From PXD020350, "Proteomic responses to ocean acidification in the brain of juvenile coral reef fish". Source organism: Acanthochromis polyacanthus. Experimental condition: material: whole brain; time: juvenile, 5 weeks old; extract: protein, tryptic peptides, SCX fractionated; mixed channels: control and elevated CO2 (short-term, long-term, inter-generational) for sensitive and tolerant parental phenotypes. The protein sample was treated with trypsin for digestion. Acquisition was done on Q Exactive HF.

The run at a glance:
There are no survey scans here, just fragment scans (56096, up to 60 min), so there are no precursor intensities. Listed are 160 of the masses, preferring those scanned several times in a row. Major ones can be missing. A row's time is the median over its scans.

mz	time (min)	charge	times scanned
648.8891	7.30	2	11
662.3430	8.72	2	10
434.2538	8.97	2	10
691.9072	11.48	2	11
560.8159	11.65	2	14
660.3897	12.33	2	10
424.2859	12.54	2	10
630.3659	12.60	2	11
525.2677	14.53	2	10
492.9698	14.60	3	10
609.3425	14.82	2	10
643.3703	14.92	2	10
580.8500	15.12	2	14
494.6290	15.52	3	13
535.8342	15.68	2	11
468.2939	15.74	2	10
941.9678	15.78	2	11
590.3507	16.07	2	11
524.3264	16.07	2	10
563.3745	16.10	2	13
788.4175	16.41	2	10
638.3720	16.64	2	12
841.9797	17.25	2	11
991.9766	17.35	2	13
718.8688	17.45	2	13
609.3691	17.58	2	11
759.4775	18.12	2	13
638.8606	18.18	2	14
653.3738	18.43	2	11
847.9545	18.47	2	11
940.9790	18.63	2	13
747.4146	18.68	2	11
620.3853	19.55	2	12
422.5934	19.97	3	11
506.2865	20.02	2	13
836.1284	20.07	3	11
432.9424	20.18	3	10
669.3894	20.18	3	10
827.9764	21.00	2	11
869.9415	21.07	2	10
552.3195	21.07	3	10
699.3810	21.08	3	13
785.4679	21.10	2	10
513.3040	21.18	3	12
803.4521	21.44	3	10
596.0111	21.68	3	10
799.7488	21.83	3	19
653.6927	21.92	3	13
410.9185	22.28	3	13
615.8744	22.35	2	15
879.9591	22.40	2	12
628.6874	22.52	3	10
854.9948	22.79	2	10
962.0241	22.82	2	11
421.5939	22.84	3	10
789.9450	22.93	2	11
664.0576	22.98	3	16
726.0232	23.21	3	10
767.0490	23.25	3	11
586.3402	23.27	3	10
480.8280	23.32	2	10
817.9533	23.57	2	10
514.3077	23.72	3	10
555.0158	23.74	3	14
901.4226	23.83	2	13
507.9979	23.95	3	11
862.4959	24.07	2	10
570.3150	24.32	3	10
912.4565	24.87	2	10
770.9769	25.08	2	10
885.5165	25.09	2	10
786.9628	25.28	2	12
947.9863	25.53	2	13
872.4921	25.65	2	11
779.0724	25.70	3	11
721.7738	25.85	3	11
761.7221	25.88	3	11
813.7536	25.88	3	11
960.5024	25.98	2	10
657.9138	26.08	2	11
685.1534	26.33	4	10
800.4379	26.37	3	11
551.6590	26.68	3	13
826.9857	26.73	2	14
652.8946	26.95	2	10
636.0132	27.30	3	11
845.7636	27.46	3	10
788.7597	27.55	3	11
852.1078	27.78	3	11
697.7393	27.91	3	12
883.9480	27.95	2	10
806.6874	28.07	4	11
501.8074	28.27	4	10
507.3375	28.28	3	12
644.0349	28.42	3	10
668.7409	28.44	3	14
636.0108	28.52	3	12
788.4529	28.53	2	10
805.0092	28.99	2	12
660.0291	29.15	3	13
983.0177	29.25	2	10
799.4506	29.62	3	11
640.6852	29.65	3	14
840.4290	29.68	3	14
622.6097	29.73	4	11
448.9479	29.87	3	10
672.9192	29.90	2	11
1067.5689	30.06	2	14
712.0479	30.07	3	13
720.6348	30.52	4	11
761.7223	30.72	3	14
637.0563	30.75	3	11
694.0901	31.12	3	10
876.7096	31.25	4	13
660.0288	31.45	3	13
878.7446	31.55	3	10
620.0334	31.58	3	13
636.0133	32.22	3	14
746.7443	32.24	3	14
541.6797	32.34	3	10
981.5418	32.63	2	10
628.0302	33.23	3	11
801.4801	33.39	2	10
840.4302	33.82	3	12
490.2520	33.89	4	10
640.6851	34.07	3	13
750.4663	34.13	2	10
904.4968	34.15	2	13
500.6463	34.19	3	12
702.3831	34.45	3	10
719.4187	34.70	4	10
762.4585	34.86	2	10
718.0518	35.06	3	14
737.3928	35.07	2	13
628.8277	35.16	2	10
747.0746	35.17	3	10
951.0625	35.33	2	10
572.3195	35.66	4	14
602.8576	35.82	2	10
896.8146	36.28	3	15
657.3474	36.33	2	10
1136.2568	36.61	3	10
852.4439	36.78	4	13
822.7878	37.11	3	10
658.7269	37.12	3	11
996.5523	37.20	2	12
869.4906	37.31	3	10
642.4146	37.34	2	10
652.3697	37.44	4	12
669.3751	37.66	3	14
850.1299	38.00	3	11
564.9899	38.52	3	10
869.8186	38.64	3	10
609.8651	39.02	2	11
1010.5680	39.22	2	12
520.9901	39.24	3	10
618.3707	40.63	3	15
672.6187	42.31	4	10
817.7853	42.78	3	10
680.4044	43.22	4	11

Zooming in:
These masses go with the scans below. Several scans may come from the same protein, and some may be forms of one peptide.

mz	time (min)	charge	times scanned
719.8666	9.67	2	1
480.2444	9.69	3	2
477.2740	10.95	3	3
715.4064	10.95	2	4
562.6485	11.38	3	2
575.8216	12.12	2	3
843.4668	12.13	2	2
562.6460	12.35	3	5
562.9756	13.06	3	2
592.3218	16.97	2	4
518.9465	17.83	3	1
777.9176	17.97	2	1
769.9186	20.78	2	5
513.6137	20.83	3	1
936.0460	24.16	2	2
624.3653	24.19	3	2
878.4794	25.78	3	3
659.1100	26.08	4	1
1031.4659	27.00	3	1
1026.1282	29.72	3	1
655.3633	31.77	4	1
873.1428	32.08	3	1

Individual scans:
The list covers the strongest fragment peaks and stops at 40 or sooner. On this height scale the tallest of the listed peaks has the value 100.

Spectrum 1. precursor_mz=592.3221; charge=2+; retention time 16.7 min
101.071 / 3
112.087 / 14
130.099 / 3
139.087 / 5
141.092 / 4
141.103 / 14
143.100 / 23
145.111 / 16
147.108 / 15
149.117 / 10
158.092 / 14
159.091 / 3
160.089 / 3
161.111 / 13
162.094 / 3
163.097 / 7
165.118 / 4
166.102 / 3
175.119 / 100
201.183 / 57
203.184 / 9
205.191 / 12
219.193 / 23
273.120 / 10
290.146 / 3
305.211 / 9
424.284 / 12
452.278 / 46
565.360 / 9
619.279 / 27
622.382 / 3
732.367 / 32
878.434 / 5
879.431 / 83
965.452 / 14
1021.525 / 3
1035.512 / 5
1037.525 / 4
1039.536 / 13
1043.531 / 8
What it could be:
1) [+304.2054]-FLGGSQDR	near certain
From: Fascin (A0A3Q1GQQ5)
Marked peaks: 101.07 immonium Q; 112.09 immonium R-NH3; 158.09 y1-NH3; 175.12 y1; 273.12 y2-NH3; 290.15 y2; 305.21 tag ion; 424.28 a1; 452.28 b1; 565.36 b2; 619.28 y6; 622.38 b3; 732.37 y7

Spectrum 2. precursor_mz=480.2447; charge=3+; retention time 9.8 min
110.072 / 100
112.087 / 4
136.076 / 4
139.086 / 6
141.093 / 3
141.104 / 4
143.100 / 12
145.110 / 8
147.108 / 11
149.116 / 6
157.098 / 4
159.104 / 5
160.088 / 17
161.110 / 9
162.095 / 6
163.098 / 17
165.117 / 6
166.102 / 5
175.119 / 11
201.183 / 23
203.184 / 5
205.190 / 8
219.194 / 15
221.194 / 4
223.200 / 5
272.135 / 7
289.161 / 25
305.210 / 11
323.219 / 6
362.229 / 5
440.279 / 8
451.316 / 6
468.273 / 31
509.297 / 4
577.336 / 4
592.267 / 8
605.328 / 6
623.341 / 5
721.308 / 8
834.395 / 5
What it could be:
1) [+304.2054]-YHLETSDNR	near certain
From: Fascin (A0A3Q1GQQ5)
Marked peaks: 110.07 immonium H; 112.09 immonium R-NH3; 136.08 immonium Y; 175.12 y1; 272.14 y2-NH3; 289.16 y2; 305.21 tag ion; 440.28 a1; 468.27 b1; 577.34 a2; 592.27 y5; 605.33 b2; 721.31 y6; 834.40 y7

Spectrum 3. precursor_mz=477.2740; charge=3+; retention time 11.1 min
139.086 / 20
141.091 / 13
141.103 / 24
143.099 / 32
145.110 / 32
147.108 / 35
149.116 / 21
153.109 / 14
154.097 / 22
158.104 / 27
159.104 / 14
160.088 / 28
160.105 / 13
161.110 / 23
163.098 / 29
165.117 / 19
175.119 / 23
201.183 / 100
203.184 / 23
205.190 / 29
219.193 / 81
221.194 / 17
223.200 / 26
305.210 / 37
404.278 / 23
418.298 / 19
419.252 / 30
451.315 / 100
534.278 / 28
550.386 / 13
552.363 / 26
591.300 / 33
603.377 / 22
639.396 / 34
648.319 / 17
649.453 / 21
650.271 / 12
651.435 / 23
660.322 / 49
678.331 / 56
What it could be:
1) [+304.2054]-NDGSLSTK[+304.2054]	near certain
From: Fascin (A0A3Q1GQQ5)
Marked peaks: 305.21 tag ion; 419.25 b1; 451.32 y1; 534.28 b2; 552.36 y2; 591.30 b3; 639.40 y3; 660.32 b4-H2O; 678.33 b4

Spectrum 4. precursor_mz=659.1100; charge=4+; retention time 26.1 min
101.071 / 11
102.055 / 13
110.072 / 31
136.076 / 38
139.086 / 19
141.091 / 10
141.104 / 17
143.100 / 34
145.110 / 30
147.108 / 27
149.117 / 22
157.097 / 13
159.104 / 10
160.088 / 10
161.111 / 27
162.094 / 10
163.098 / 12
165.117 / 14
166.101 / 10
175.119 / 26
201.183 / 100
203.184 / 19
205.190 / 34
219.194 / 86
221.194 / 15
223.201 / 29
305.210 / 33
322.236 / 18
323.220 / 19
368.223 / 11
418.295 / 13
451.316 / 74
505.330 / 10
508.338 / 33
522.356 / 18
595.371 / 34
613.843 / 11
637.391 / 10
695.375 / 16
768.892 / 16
What it could be:
1) [+304.2054]-TDK[+304.2054]DTGYM[+15.9949]LEFLSGK[+304.2054]	very likely
From: Fascin (A0A3Q1GQQ5)
Marked peaks: 102.06 immonium E; 136.08 immonium Y; 305.21 tag ion; 451.32 y1; 508.34 y2; 595.37 y3; 613.84 b6++; 695.38 b7++; 768.89 b8++

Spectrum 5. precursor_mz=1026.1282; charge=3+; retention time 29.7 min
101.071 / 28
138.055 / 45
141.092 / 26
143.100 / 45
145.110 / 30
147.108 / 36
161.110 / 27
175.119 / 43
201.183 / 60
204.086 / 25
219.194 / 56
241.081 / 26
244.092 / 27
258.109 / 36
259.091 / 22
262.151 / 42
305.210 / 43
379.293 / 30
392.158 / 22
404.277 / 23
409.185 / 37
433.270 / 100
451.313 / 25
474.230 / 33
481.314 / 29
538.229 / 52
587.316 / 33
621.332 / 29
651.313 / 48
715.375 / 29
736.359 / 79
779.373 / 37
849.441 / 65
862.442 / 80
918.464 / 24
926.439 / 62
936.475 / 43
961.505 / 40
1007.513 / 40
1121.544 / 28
What it could be:
1) [+304.2054]-QGMDLSANQDEEGDQEVFQLEM[+15.9949]SR	near certain
From: Fascin (A0A3Q1GQQ5)
Marked peaks: 101.07 immonium Q; 175.12 y1; 241.08 int(EE-H2O); 244.09 int(QD); 258.11 int(QE); 259.09 int(EE); 262.15 y2; 305.21 tag ion; 392.16 y3-NH3; 409.19 y3; 433.27 b1; 474.23 y4-CH4SO; 538.23 y4; 587.32 y5-CH4SO; 621.33 b3; 651.31 y5; 715.38 y6-CH4SO; 736.36 b4; 779.37 y6; 849.44 b5; 862.44 y7-CH4SO; 918.46 b6-H2O; 926.44 y7; 936.48 b6; 961.51 y8-CH4SO; 1007.51 b7; 1121.54 b8

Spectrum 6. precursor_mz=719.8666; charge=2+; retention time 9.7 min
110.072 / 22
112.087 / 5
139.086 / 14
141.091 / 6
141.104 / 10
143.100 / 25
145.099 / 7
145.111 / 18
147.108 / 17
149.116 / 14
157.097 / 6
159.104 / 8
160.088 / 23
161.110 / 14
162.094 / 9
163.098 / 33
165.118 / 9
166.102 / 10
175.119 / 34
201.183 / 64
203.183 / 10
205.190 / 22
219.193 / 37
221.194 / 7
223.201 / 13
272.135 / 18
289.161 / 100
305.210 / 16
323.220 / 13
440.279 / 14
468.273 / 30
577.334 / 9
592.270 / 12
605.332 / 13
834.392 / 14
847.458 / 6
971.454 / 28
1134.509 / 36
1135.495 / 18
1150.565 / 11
Same neutral mass as scan 2, in a different charge state and at about the same time. The peaks in common include scan 2's b1, b2, y1, y2, y5 and y7.
What it could be:
1) [+304.2054]-YHLETSDNR	near certain
From: Fascin (A0A3Q1GQQ5)
Marked peaks: 110.07 immonium H; 112.09 immonium R-NH3; 175.12 y1; 272.14 y2-NH3; 289.16 y2; 305.21 tag ion; 440.28 a1; 468.27 b1; 577.33 a2; 592.27 y5; 605.33 b2; 834.39 y7; 847.46 b4; 971.45 y8; 1150.57 b7

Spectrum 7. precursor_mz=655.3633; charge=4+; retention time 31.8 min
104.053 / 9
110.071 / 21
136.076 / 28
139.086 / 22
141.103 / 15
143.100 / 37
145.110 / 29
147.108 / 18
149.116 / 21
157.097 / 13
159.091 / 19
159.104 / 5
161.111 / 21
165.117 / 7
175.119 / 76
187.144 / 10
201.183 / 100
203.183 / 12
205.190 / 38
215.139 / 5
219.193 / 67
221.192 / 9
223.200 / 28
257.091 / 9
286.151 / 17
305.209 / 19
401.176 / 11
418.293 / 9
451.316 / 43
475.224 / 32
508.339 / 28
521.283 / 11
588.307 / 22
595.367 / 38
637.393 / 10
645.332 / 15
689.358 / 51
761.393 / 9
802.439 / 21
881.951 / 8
What it could be:
1) [+304.2054]-TDK[+304.2054]DTGYMLEFLSGK[+304.2054] via the M+1 peak	very likely
From: Fascin (A0A3Q1GQQ5)
Marked peaks: 104.05 immonium M; 136.08 immonium Y; 305.21 tag ion; 451.32 y1; 508.34 y2; 521.28 b2; 595.37 y3; 881.95 b10++

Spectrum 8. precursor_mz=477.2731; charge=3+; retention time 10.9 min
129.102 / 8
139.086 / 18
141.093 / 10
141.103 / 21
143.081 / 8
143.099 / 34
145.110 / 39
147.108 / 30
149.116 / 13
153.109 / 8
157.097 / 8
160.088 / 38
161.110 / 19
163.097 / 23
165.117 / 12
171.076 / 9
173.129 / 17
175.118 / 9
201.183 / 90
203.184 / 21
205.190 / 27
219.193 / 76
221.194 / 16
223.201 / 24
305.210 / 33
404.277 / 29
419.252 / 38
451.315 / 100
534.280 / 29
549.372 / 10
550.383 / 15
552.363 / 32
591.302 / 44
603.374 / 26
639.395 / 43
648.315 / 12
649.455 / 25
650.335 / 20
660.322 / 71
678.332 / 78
Same precursor as scan 3 and at about the same time. Shared peaks include scan 3's b1, b2, b3, b4, y1, y2 and y3.
What it could be:
1) [+304.2054]-NDGSLSTK[+304.2054]	near certain
From: Fascin (A0A3Q1GQQ5)
Marked peaks: 305.21 tag ion; 419.25 b1; 451.32 y1; 534.28 b2; 552.36 y2; 591.30 b3; 639.40 y3; 650.34 a4; 660.32 b4-H2O; 678.33 b4

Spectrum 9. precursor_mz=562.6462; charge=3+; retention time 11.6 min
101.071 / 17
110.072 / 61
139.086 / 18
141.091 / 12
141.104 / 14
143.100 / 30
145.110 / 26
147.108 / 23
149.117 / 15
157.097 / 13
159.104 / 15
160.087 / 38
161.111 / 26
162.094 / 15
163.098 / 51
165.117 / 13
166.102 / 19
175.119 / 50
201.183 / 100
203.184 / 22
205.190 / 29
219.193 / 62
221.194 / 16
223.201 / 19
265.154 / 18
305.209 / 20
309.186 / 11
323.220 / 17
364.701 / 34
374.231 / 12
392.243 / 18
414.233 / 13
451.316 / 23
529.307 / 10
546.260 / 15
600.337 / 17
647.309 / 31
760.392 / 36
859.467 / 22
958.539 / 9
What it could be:
1) [+304.2054]-SHAQVVLTAGNER	near certain
From: Fascin (A0A3Q1GQQ5)
Marked peaks: 101.07 immonium Q; 110.07 immonium H; 175.12 y1; 265.15 b2++; 305.21 tag ion; 364.70 b4++; 392.24 b1; 414.23 b5++; 529.31 b2; 546.26 y5; 600.34 b3; 647.31 y6; 760.39 y7; 859.47 y8; 958.54 y9

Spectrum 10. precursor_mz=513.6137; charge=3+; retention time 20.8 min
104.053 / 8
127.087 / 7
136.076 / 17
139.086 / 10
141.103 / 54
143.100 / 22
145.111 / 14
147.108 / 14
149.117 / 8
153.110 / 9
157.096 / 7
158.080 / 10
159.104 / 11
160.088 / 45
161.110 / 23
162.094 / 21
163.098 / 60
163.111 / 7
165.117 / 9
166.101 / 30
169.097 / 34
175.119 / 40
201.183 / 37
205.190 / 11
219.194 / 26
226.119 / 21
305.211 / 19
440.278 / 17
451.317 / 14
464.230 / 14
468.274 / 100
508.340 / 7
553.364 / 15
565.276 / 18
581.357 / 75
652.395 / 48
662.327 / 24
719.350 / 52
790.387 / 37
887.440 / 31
What it could be:
1) [+304.2054]-YLAPAGPTGTMR	near certain
From: Fascin (A0A3Q1GQQ5)
Marked peaks: 104.05 immonium M; 136.08 immonium Y; 141.10 int(AP-CO); 169.10 int(AP); 175.12 y1; 226.12 int(PAG); 305.21 tag ion; 440.28 a1; 464.23 y4; 468.27 b1; 553.36 a2; 565.28 y5; 581.36 b2; 652.40 b3; 662.33 y6; 719.35 y7; 790.39 y8; 887.44 y9

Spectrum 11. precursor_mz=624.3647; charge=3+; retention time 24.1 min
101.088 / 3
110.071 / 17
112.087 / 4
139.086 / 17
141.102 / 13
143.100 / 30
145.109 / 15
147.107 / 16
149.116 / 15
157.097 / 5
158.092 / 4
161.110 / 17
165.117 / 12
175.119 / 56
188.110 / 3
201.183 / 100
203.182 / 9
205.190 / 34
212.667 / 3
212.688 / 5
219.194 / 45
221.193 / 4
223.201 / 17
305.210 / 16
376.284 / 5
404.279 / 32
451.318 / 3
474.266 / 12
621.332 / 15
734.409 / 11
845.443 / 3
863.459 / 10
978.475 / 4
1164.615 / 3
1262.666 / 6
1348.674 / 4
What it could be:
1) [+304.2054]-VGK[+304.2054]DELFGLER	near certain
From: Fascin (A0A3Q1GQQ5)
Marked peaks: 112.09 immonium R-NH3; 158.09 y1-NH3; 175.12 y1; 305.21 tag ion; 376.28 a1; 404.28 b1; 474.27 y4; 621.33 y5; 734.41 y6; 845.44 y7-H2O; 863.46 y7; 978.48 y8

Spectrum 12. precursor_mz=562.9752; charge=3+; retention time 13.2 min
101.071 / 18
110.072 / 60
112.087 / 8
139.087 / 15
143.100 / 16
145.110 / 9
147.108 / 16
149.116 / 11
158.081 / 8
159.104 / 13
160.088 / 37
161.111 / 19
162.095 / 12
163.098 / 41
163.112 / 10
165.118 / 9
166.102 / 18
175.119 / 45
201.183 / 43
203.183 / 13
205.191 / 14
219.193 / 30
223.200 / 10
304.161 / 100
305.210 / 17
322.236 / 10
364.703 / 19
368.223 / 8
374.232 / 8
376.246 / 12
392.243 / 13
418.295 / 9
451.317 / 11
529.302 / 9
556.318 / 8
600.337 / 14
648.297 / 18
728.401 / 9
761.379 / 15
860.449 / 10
Compared with scan 9, the neutral mass is about 0.99 Da heavier. Recurring here: that scan's b1, b2, b3, b4++ and y1. Moved by the same mass: that scan's y6 to 648.30, y7 to 761.38, y8 to 860.45.
What it could be:
1) [+304.2054]-SHAQVVLTAGN[+0.9840]ER	near certain
From: Fascin (A0A3Q1GQQ5)
Marked peaks: 101.07 immonium Q; 110.07 immonium H; 112.09 immonium R-NH3; 175.12 y1; 304.16 y2; 364.70 b4++; 392.24 b1; 529.30 b2; 600.34 b3; 648.30 y6; 728.40 b4; 761.38 y7; 860.45 y8

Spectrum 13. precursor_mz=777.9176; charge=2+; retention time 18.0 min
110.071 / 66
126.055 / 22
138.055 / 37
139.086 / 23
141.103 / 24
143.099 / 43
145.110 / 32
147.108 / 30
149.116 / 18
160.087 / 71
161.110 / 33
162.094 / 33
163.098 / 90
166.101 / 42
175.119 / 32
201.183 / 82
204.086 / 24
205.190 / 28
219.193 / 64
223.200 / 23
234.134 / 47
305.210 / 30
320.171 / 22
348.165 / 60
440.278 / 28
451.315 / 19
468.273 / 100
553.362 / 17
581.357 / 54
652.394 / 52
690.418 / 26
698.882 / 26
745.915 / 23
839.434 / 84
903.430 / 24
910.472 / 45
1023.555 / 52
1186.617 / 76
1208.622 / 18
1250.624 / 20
Relative to scan 10, this peptide measures about 16.00 Da heavier. The peaks in common include scan 10's b1, b2, b3 and y1. Moved by the same mass: scan 10's y9 to 903.43.
What it could be:
1) [+304.2054]-YLAPAGPTGTM[+15.9949]R	very likely
From: Fascin (A0A3Q1GQQ5)
Marked peaks: 175.12 y1; 305.21 tag ion; 440.28 a1; 468.27 b1; 553.36 a2; 581.36 b2; 652.39 b3; 745.92 p-CH4SO++; 839.43 y9-CH4SO; 903.43 y9; 910.47 y10-CH4SO; 1023.56 y11-CH4SO

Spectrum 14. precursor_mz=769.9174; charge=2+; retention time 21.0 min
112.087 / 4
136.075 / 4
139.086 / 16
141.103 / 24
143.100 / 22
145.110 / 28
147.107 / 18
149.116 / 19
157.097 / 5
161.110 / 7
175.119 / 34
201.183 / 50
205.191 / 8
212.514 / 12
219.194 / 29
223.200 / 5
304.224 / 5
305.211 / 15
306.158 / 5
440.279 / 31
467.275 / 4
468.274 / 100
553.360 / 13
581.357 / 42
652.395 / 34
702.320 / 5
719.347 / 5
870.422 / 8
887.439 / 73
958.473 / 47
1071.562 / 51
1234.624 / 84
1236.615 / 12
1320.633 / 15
Same neutral mass as scan 10, in a different charge state and at about the same time. Recurring here: that scan's b1, b2, b3, y1, y7 and y9.
What it could be:
1) [+304.2054]-YLAPAGPTGTMR	near certain
From: Fascin (A0A3Q1GQQ5)
Marked peaks: 112.09 immonium R-NH3; 136.08 immonium Y; 175.12 y1; 305.21 tag ion; 306.16 y2; 440.28 a1; 468.27 b1; 553.36 a2; 581.36 b2; 652.40 b3; 702.32 y7-NH3; 719.35 y7; 887.44 y9; 958.47 y10; 1071.56 y11

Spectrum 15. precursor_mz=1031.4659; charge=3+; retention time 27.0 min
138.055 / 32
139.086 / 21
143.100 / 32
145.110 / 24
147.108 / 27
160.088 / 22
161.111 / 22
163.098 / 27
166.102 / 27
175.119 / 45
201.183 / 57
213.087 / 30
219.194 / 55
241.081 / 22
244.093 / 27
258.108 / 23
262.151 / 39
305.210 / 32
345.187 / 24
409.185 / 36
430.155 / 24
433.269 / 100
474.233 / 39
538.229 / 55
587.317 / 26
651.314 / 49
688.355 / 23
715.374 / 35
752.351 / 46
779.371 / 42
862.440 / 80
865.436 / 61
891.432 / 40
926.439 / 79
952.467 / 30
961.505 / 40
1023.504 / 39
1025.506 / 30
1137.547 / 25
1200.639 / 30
Against scan 5, this peptide measures about 16.01 Da heavier. The peaks in common include that scan's b1, y1, y2, y3, y4, y5, y6 and y7. Moved by the same mass: that scan's b5 to 865.44, b6 to 952.47, b7 to 1023.50, b8 to 1137.55.
What it could be:
1) [+304.2054]-QGM[+15.9949]DLSANQDEEGDQEVFQLEM[+15.9949]SR	near certain
From: Fascin (A0A3Q1GQQ5)
Marked peaks: 175.12 y1; 244.09 int(QD); 258.11 int(QE); 262.15 y2; 305.21 tag ion; 345.19 y3-CH4SO; 409.19 y3; 430.16 int(EGDQ); 433.27 b1; 474.23 y4-CH4SO; 538.23 y4; 587.32 y5-CH4SO; 651.31 y5; 688.36 b4-CH4SO; 715.37 y6-CH4SO; 752.35 b4; 779.37 y6; 862.44 y7-CH4SO; 865.44 b5; 926.44 y7; 952.47 b6; 961.51 y8-CH4SO; 1023.50 b7; 1025.51 y8; 1137.55 b8

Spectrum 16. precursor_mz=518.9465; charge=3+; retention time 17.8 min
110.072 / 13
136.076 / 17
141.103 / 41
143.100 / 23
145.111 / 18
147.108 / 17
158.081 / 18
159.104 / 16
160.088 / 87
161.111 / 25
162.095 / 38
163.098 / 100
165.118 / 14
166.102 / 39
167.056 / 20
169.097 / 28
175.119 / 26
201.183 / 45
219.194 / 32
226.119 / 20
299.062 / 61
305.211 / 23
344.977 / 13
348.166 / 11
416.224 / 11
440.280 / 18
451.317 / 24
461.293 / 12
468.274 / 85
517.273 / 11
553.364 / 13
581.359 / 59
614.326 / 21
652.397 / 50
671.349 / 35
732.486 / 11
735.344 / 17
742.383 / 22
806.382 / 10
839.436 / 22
Same neutral mass as scan 13, in a different charge state and at about the same time. Recurring here: scan 13's b1, b2, b3 and y1.
What it could be:
1) [+304.2054]-YLAPAGPTGTM[+15.9949]R	near certain
From: Fascin (A0A3Q1GQQ5)
Marked peaks: 136.08 immonium Y; 175.12 y1; 226.12 int(PAG); 305.21 tag ion; 416.22 y4-CH4SO; 440.28 a1; 468.27 b1; 517.27 y5-CH4SO; 553.36 a2; 581.36 b2; 614.33 y6-CH4SO; 652.40 b3; 671.35 y7-CH4SO; 735.34 y7; 742.38 y8-CH4SO; 806.38 y8; 839.44 y9-CH4SO

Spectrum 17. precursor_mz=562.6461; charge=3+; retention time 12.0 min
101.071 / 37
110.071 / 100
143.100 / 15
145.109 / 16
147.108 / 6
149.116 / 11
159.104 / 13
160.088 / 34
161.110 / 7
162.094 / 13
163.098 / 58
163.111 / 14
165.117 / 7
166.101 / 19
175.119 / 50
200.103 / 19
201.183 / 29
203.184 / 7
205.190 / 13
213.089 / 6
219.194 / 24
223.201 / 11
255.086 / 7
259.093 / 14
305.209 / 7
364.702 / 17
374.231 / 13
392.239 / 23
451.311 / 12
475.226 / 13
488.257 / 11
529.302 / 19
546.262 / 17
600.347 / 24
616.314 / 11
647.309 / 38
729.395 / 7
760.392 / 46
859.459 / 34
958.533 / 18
Same precursor as scan 9 and at about the same time. The peaks in common include scan 9's b3, b4++, y1, y5, y6, y7, y8 and y9.
What it could be:
1) [+304.2054]-SHAQVVLTAGNER	near certain
From: Fascin (A0A3Q1GQQ5)
Marked peaks: 101.07 immonium Q; 110.07 immonium H; 175.12 y1; 200.10 int(AQ); 364.70 b4++; 392.24 b1; 475.23 y4; 529.30 b2; 546.26 y5; 600.35 b3; 647.31 y6; 760.39 y7; 859.46 y8; 958.53 y9

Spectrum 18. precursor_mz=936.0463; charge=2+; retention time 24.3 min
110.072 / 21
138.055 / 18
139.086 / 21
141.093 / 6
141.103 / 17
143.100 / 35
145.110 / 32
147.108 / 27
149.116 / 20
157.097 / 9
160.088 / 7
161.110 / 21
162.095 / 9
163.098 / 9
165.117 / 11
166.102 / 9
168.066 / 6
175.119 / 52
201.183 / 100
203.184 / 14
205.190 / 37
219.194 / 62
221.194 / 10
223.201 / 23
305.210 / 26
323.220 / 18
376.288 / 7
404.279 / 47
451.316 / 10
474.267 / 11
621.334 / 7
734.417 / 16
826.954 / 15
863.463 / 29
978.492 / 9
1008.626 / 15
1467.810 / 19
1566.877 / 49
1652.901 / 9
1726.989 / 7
The same neutral mass as scan 11, at another charge and at about the same time. The peaks in common include that scan's b1, y1, y4, y5, y6, y7 and y8.
What it could be:
1) [+304.2054]-VGK[+304.2054]DELFGLER	near certain
From: Fascin (A0A3Q1GQQ5)
Marked peaks: 175.12 y1; 305.21 tag ion; 376.29 a1; 404.28 b1; 474.27 y4; 621.33 y5; 734.42 y6; 863.46 y7; 978.49 y8; 1008.63 b4; 1467.81 y10

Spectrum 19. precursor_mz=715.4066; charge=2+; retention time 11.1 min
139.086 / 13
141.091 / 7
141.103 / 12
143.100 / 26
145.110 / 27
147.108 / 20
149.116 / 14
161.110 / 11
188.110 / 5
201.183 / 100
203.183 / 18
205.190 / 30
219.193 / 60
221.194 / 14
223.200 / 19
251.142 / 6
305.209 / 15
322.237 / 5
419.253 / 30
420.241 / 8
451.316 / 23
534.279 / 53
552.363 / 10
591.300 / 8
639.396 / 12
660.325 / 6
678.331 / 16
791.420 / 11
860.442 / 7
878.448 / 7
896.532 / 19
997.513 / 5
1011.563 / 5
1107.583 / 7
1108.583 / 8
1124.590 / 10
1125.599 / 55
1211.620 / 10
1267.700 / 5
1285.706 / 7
The same neutral mass as scan 8, at another charge and at about the same time. Shared peaks include that scan's b1, b2, b3, b4, y1, y2 and y3.
What it could be:
1) [+304.2054]-NDGSLSTK[+304.2054]	near certain
From: Fascin (A0A3Q1GQQ5)
Marked peaks: 305.21 tag ion; 419.25 b1; 451.32 y1; 534.28 b2; 552.36 y2; 591.30 b3; 639.40 y3; 660.33 b4-H2O; 678.33 b4; 791.42 b5; 860.44 b6-H2O; 878.45 b6; 896.53 y6; 1011.56 y7

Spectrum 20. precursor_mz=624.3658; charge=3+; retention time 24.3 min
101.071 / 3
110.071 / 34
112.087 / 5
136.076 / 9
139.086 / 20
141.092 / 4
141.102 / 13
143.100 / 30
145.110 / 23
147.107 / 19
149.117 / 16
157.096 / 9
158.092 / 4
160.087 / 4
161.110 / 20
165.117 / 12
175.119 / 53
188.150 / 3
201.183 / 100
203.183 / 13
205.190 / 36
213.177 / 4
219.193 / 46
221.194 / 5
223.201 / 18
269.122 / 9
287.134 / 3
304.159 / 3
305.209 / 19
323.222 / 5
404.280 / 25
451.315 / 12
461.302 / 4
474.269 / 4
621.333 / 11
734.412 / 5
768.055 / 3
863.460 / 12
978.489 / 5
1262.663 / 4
Same neutral mass as scan 18, at another charge and at about the same time. Recurring here: scan 18's b1, y1, y4, y5, y6, y7 and y8.
What it could be:
1) [+304.2054]-VGK[+304.2054]DELFGLER	near certain
From: Fascin (A0A3Q1GQQ5)
Marked peaks: 112.09 immonium R-NH3; 158.09 y1-NH3; 175.12 y1; 287.13 y2-NH3; 304.16 y2; 404.28 b1; 461.30 b2; 474.27 y4; 621.33 y5; 734.41 y6; 863.46 y7; 978.49 y8

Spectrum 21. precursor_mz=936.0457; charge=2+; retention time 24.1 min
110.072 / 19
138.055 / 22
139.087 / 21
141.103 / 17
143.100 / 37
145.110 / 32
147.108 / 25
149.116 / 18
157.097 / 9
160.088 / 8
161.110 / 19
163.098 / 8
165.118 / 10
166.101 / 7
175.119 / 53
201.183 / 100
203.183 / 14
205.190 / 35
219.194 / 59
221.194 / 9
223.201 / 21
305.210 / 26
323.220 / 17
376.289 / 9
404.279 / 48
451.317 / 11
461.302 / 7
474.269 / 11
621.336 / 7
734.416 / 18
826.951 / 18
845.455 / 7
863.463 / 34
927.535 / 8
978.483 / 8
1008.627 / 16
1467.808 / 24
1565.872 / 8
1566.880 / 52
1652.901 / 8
Same precursor as scan 18 and at about the same time. The peaks in common include that scan's b4, y1, y4, y5, y6, y7, y8 and y10.
What it could be:
1) [+304.2054]-VGK[+304.2054]DELFGLER	near certain
From: Fascin (A0A3Q1GQQ5)
Marked peaks: 175.12 y1; 305.21 tag ion; 376.29 a1; 404.28 b1; 461.30 b2; 474.27 y4; 621.34 y5; 734.42 y6; 845.46 y7-H2O; 863.46 y7; 927.54 p-NH3++; 978.48 y8; 1008.63 b4; 1467.81 y10

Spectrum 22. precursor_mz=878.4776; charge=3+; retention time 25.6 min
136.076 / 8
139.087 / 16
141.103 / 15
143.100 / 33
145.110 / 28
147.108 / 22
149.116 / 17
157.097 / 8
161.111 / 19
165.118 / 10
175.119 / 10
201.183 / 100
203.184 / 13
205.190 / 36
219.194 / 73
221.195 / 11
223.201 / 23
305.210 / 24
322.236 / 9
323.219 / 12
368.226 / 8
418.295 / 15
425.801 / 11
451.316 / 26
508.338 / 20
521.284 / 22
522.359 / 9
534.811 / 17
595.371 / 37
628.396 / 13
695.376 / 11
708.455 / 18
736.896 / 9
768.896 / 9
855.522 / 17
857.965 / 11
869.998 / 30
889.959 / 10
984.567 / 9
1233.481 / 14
Same neutral mass as scan 4, at another charge and at about the same time. Recurring here: scan 4's b7++, b8++, y1, y2 and y3.
What it could be:
1) [+304.2054]-TDK[+304.2054]DTGYM[+15.9949]LEFLSGK[+304.2054]	near certain
From: Fascin (A0A3Q1GQQ5)
Marked peaks: 136.08 immonium Y; 305.21 tag ion; 451.32 y1; 508.34 y2; 521.28 b2; 534.81 b4++; 595.37 y3; 695.38 b7++; 708.46 y4; 768.90 b8++; 855.52 y5; 889.96 b10++; 984.57 y6

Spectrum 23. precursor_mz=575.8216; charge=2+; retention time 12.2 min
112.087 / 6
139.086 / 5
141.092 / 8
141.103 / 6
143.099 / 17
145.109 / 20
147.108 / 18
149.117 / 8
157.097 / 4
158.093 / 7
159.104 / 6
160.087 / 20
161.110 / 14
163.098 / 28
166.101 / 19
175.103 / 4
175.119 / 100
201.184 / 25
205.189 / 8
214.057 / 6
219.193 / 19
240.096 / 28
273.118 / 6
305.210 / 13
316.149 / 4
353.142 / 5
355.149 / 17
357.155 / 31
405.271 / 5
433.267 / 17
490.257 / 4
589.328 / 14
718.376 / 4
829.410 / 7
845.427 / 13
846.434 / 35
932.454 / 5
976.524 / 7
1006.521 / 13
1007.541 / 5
What it could be:
1) [+304.2054]-QEVSIDR	likely
From: Fascin (A0A3Q1GQQ5), if the peptide is right
Marked peaks: 112.09 immonium R-NH3; 158.09 y1-NH3; 175.12 y1; 273.12 y2-NH3; 305.21 tag ion; 316.15 int(EVS); 405.27 a1; 433.27 b1; 490.26 y4; 589.33 y5; 718.38 y6; 976.52 b6

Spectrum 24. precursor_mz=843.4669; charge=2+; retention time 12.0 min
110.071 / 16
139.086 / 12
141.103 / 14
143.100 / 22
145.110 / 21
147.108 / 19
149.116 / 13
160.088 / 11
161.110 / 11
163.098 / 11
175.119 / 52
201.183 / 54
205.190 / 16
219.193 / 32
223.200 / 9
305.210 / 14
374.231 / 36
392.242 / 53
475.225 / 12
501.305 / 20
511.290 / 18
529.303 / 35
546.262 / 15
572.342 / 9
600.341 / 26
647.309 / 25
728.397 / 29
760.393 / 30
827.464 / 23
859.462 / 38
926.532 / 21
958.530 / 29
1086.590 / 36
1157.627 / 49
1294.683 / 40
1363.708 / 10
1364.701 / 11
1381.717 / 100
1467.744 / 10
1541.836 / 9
Same neutral mass as scan 9, in a different charge state and at about the same time. Recurring here: scan 9's b2, b3, y1, y5, y6, y7, y8 and y9.
What it could be:
1) [+304.2054]-SHAQVVLTAGNER	near certain
From: Fascin (A0A3Q1GQQ5)
Marked peaks: 110.07 immonium H; 175.12 y1; 305.21 tag ion; 392.24 b1; 475.23 y4; 501.31 a2; 511.29 b2-H2O; 529.30 b2; 546.26 y5; 572.34 a3; 600.34 b3; 647.31 y6; 728.40 b4; 760.39 y7; 827.46 b5; 859.46 y8; 926.53 b6; 958.53 y9; 1086.59 y10; 1157.63 y11; 1294.68 y12

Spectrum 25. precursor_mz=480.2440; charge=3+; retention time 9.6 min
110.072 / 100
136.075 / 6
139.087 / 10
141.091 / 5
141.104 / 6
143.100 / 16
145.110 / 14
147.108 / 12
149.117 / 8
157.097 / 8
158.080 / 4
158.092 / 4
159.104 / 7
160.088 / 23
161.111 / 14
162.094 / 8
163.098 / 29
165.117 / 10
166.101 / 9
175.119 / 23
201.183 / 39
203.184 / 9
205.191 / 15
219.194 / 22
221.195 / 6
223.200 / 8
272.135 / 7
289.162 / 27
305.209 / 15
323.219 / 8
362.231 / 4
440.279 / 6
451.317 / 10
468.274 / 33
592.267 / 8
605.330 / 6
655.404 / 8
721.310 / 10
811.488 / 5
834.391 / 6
Same precursor as scan 2 and at about the same time. Recurring here: scan 2's b1, b2, y1, y2, y5, y6 and y7.
What it could be:
1) [+304.2054]-YHLETSDNR	near certain
From: Fascin (A0A3Q1GQQ5)
Marked peaks: 110.07 immonium H; 136.08 immonium Y; 158.09 y1-NH3; 175.12 y1; 272.14 y2-NH3; 289.16 y2; 305.21 tag ion; 440.28 a1; 468.27 b1; 592.27 y5; 605.33 b2; 721.31 y6; 834.39 y7

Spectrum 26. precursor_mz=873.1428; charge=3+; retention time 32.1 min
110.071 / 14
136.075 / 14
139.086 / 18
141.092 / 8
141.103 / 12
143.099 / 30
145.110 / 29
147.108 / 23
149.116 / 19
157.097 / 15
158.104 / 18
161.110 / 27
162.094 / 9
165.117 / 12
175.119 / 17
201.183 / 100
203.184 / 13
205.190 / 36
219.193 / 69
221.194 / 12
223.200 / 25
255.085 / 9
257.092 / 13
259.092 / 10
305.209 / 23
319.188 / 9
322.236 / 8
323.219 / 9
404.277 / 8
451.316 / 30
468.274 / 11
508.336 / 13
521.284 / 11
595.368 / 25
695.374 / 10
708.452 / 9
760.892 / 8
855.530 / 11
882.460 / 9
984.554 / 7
Compared with scan 4, the neutral mass is about 16.00 Da lighter. The peaks in common include scan 4's b7++, y1, y2 and y3. Shifted by that mass, divided by the ion's charge: scan 4's b8++ to 760.89.
What it could be:
1) [+304.2054]-TDK[+304.2054]DTGYMLEFLSGK[+304.2054]	near certain
From: Fascin (A0A3Q1GQQ5)
Marked peaks: 136.08 immonium Y; 305.21 tag ion; 451.32 y1; 508.34 y2; 521.28 b2; 595.37 y3; 695.37 b7++; 708.45 y4; 760.89 b8++; 984.55 y6

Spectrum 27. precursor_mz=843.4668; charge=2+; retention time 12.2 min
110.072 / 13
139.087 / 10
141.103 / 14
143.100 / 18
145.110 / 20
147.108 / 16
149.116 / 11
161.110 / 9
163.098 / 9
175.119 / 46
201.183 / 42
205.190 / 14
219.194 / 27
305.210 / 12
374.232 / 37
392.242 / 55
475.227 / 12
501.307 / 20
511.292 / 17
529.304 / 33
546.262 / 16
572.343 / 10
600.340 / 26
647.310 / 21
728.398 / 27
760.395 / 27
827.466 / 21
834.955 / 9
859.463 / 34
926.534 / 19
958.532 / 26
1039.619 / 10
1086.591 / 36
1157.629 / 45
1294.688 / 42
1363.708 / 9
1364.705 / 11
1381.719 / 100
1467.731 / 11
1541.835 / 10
Same precursor as scan 24 and at about the same time. The peaks in common include scan 24's y5, y6, y7, y8, y9, y10, y11 and y12.
What it could be:
1) [+304.2054]-SHAQVVLTAGNER	near certain
From: Fascin (A0A3Q1GQQ5)
Marked peaks: 110.07 immonium H; 175.12 y1; 305.21 tag ion; 392.24 b1; 475.23 y4; 501.31 a2; 511.29 b2-H2O; 529.30 b2; 546.26 y5; 572.34 a3; 600.34 b3; 647.31 y6; 728.40 b4; 760.40 y7; 827.47 b5; 834.96 p-NH3++; 859.46 y8; 926.53 b6; 958.53 y9; 1039.62 b7; 1086.59 y10; 1157.63 y11; 1294.69 y12

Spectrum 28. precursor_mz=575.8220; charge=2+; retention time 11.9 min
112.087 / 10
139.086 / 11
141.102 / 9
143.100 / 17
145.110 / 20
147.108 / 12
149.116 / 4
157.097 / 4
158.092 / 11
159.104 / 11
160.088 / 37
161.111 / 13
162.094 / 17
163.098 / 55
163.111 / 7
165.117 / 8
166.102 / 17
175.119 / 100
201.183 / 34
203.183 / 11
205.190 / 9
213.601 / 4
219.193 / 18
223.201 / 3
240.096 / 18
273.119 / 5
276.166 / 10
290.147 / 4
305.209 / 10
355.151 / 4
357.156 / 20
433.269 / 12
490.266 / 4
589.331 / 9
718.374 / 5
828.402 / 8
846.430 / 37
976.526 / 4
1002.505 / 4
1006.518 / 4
What it could be:
1) [+304.2054]-QEVSIDR	likely
From: Fascin (A0A3Q1GQQ5), if the peptide is right
Marked peaks: 112.09 immonium R-NH3; 158.09 y1-NH3; 175.12 y1; 273.12 y2-NH3; 290.15 y2; 433.27 b1; 490.27 y4; 589.33 y5; 718.37 y6; 976.53 b6

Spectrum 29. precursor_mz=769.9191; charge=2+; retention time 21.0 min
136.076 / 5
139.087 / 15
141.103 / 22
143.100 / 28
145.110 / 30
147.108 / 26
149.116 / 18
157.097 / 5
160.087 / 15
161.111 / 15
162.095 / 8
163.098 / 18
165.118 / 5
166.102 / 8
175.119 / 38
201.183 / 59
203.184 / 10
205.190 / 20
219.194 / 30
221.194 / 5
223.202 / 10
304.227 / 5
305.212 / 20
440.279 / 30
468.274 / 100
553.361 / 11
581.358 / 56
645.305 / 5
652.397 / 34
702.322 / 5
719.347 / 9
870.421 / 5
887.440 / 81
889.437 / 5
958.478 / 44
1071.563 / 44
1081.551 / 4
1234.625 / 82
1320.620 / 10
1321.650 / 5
Same precursor as scan 14 and at about the same time. Shared peaks include scan 14's b1, b2, b3, y1, y7, y9, y10 and y11.
What it could be:
1) [+304.2054]-YLAPAGPTGTMR	very likely
From: Fascin (A0A3Q1GQQ5)
Marked peaks: 136.08 immonium Y; 175.12 y1; 305.21 tag ion; 440.28 a1; 468.27 b1; 553.36 a2; 581.36 b2; 645.31 y6-NH3; 652.40 b3; 702.32 y7-NH3; 719.35 y7; 870.42 y9-NH3; 887.44 y9; 958.48 y10; 1071.56 y11

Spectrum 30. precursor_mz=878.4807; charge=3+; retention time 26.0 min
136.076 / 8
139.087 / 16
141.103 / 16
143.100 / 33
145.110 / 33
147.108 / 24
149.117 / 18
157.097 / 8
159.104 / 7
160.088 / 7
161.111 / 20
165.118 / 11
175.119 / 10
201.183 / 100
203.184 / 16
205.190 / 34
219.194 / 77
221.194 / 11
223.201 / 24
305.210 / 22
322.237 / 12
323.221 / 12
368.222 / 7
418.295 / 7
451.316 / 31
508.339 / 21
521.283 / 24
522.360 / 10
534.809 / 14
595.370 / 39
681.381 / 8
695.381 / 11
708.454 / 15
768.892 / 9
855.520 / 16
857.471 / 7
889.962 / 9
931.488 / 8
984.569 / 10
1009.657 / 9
Same precursor as scan 22 and at about the same time. Shared peaks include scan 22's b8++, b10++, y1, y2, y3, y4, y5 and y6.
What it could be:
1) [+304.2054]-TDK[+304.2054]DTGYM[+15.9949]LEFLSGK[+304.2054]	near certain
From: Fascin (A0A3Q1GQQ5)
Marked peaks: 136.08 immonium Y; 305.21 tag ion; 451.32 y1; 508.34 y2; 521.28 b2; 534.81 b4++; 595.37 y3; 695.38 b7++; 708.45 y4; 768.89 b8++; 855.52 y5; 889.96 b10++; 984.57 y6

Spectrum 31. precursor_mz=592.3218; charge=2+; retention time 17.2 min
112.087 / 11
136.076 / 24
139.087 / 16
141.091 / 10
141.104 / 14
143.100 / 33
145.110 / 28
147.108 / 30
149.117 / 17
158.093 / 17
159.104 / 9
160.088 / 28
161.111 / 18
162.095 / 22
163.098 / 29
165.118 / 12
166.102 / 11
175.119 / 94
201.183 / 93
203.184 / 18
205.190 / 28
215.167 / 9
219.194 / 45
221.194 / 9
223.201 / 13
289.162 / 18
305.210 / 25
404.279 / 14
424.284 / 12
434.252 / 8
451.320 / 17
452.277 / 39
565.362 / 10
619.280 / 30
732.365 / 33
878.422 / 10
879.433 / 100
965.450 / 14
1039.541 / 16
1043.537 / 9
Same precursor as scan 1. Shared peaks include scan 1's b1, b2, y1, y6 and y7.
What it could be:
1) [+304.2054]-FLGGSQDR	very likely
From: Fascin (A0A3Q1GQQ5)
Marked peaks: 112.09 immonium R-NH3; 158.09 y1-NH3; 175.12 y1; 305.21 tag ion; 424.28 a1; 452.28 b1; 565.36 b2; 619.28 y6; 732.37 y7

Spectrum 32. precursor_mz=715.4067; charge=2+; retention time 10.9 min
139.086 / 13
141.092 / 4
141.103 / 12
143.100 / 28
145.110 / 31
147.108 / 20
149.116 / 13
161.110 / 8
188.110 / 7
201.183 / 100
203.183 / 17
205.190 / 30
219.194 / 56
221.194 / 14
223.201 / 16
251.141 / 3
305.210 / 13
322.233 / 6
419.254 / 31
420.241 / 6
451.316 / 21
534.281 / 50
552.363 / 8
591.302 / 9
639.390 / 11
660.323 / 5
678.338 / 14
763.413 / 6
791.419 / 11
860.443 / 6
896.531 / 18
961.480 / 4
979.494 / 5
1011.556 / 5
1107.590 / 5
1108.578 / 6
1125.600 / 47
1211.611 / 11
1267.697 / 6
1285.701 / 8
Same precursor as scan 19 and at about the same time. Shared peaks include scan 19's b3, b4, b5, y1, y2, y3, y6 and y7.
What it could be:
1) [+304.2054]-NDGSLSTK[+304.2054]	near certain
From: Fascin (A0A3Q1GQQ5)
Marked peaks: 305.21 tag ion; 419.25 b1; 451.32 y1; 534.28 b2; 552.36 y2; 591.30 b3; 639.39 y3; 660.32 b4-H2O; 678.34 b4; 791.42 b5; 860.44 b6-H2O; 896.53 y6; 961.48 b7-H2O; 979.49 b7; 1011.56 y7

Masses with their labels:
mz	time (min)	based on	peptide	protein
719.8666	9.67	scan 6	[+304.2054]-YHLETSDNR	Fascin (A0A3Q1GQQ5)
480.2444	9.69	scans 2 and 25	[+304.2054]-YHLETSDNR	Fascin (A0A3Q1GQQ5)
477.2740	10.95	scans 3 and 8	[+304.2054]-NDGSLSTK[+304.2054]	Fascin (A0A3Q1GQQ5)
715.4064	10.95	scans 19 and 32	[+304.2054]-NDGSLSTK[+304.2054]	Fascin (A0A3Q1GQQ5)
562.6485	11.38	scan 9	[+304.2054]-SHAQVVLTAGNER	Fascin (A0A3Q1GQQ5)
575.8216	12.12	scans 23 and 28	[+304.2054]-QEVSIDR (uncertain)	Fascin (A0A3Q1GQQ5), if the peptide is right
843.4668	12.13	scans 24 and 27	[+304.2054]-SHAQVVLTAGNER	Fascin (A0A3Q1GQQ5)
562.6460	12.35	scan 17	[+304.2054]-SHAQVVLTAGNER	Fascin (A0A3Q1GQQ5)
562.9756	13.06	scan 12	[+304.2054]-SHAQVVLTAGN[+0.9840]ER	Fascin (A0A3Q1GQQ5)
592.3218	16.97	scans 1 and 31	[+304.2054]-FLGGSQDR	Fascin (A0A3Q1GQQ5)
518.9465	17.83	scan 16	[+304.2054]-YLAPAGPTGTM[+15.9949]R	Fascin (A0A3Q1GQQ5)
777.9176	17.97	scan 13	[+304.2054]-YLAPAGPTGTM[+15.9949]R	Fascin (A0A3Q1GQQ5)
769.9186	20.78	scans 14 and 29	[+304.2054]-YLAPAGPTGTMR	Fascin (A0A3Q1GQQ5)
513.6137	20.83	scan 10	[+304.2054]-YLAPAGPTGTMR	Fascin (A0A3Q1GQQ5)
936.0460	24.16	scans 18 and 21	[+304.2054]-VGK[+304.2054]DELFGLER	Fascin (A0A3Q1GQQ5)
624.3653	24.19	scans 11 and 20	[+304.2054]-VGK[+304.2054]DELFGLER	Fascin (A0A3Q1GQQ5)
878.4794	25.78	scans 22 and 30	[+304.2054]-TDK[+304.2054]DTGYM[+15.9949]LEFLSGK[+304.2054]	Fascin (A0A3Q1GQQ5)
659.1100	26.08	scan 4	[+304.2054]-TDK[+304.2054]DTGYM[+15.9949]LEFLSGK[+304.2054]	Fascin (A0A3Q1GQQ5)
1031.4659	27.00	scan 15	[+304.2054]-QGM[+15.9949]DLSANQDEEGDQEVFQLEM[+15.9949]SR	Fascin (A0A3Q1GQQ5)
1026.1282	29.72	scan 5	[+304.2054]-QGMDLSANQDEEGDQEVFQLEM[+15.9949]SR	Fascin (A0A3Q1GQQ5)
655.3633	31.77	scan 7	[+304.2054]-TDK[+304.2054]DTGYMLEFLSGK[+304.2054] via the M+1 peak	Fascin (A0A3Q1GQQ5)
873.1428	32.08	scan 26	[+304.2054]-TDK[+304.2054]DTGYMLEFLSGK[+304.2054]	Fascin (A0A3Q1GQQ5)

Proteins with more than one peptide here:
- Scans 1, 2, 3, 4, 5, 6, 7, 8, 9, 10, 11, 12, 13, 14, 15, 16, 17, 18, 19, 20, 21, 22, 24, 25, 26, 27, 29, 30, 31 and 32: 8 peptides of Fascin (A0A3Q1GQQ5). These scans cover residues 110-117, 186-194, 198-220, 230-241, 248-271 and 277-300 of its 495 residues. Scans 23 and 28 may belong here too.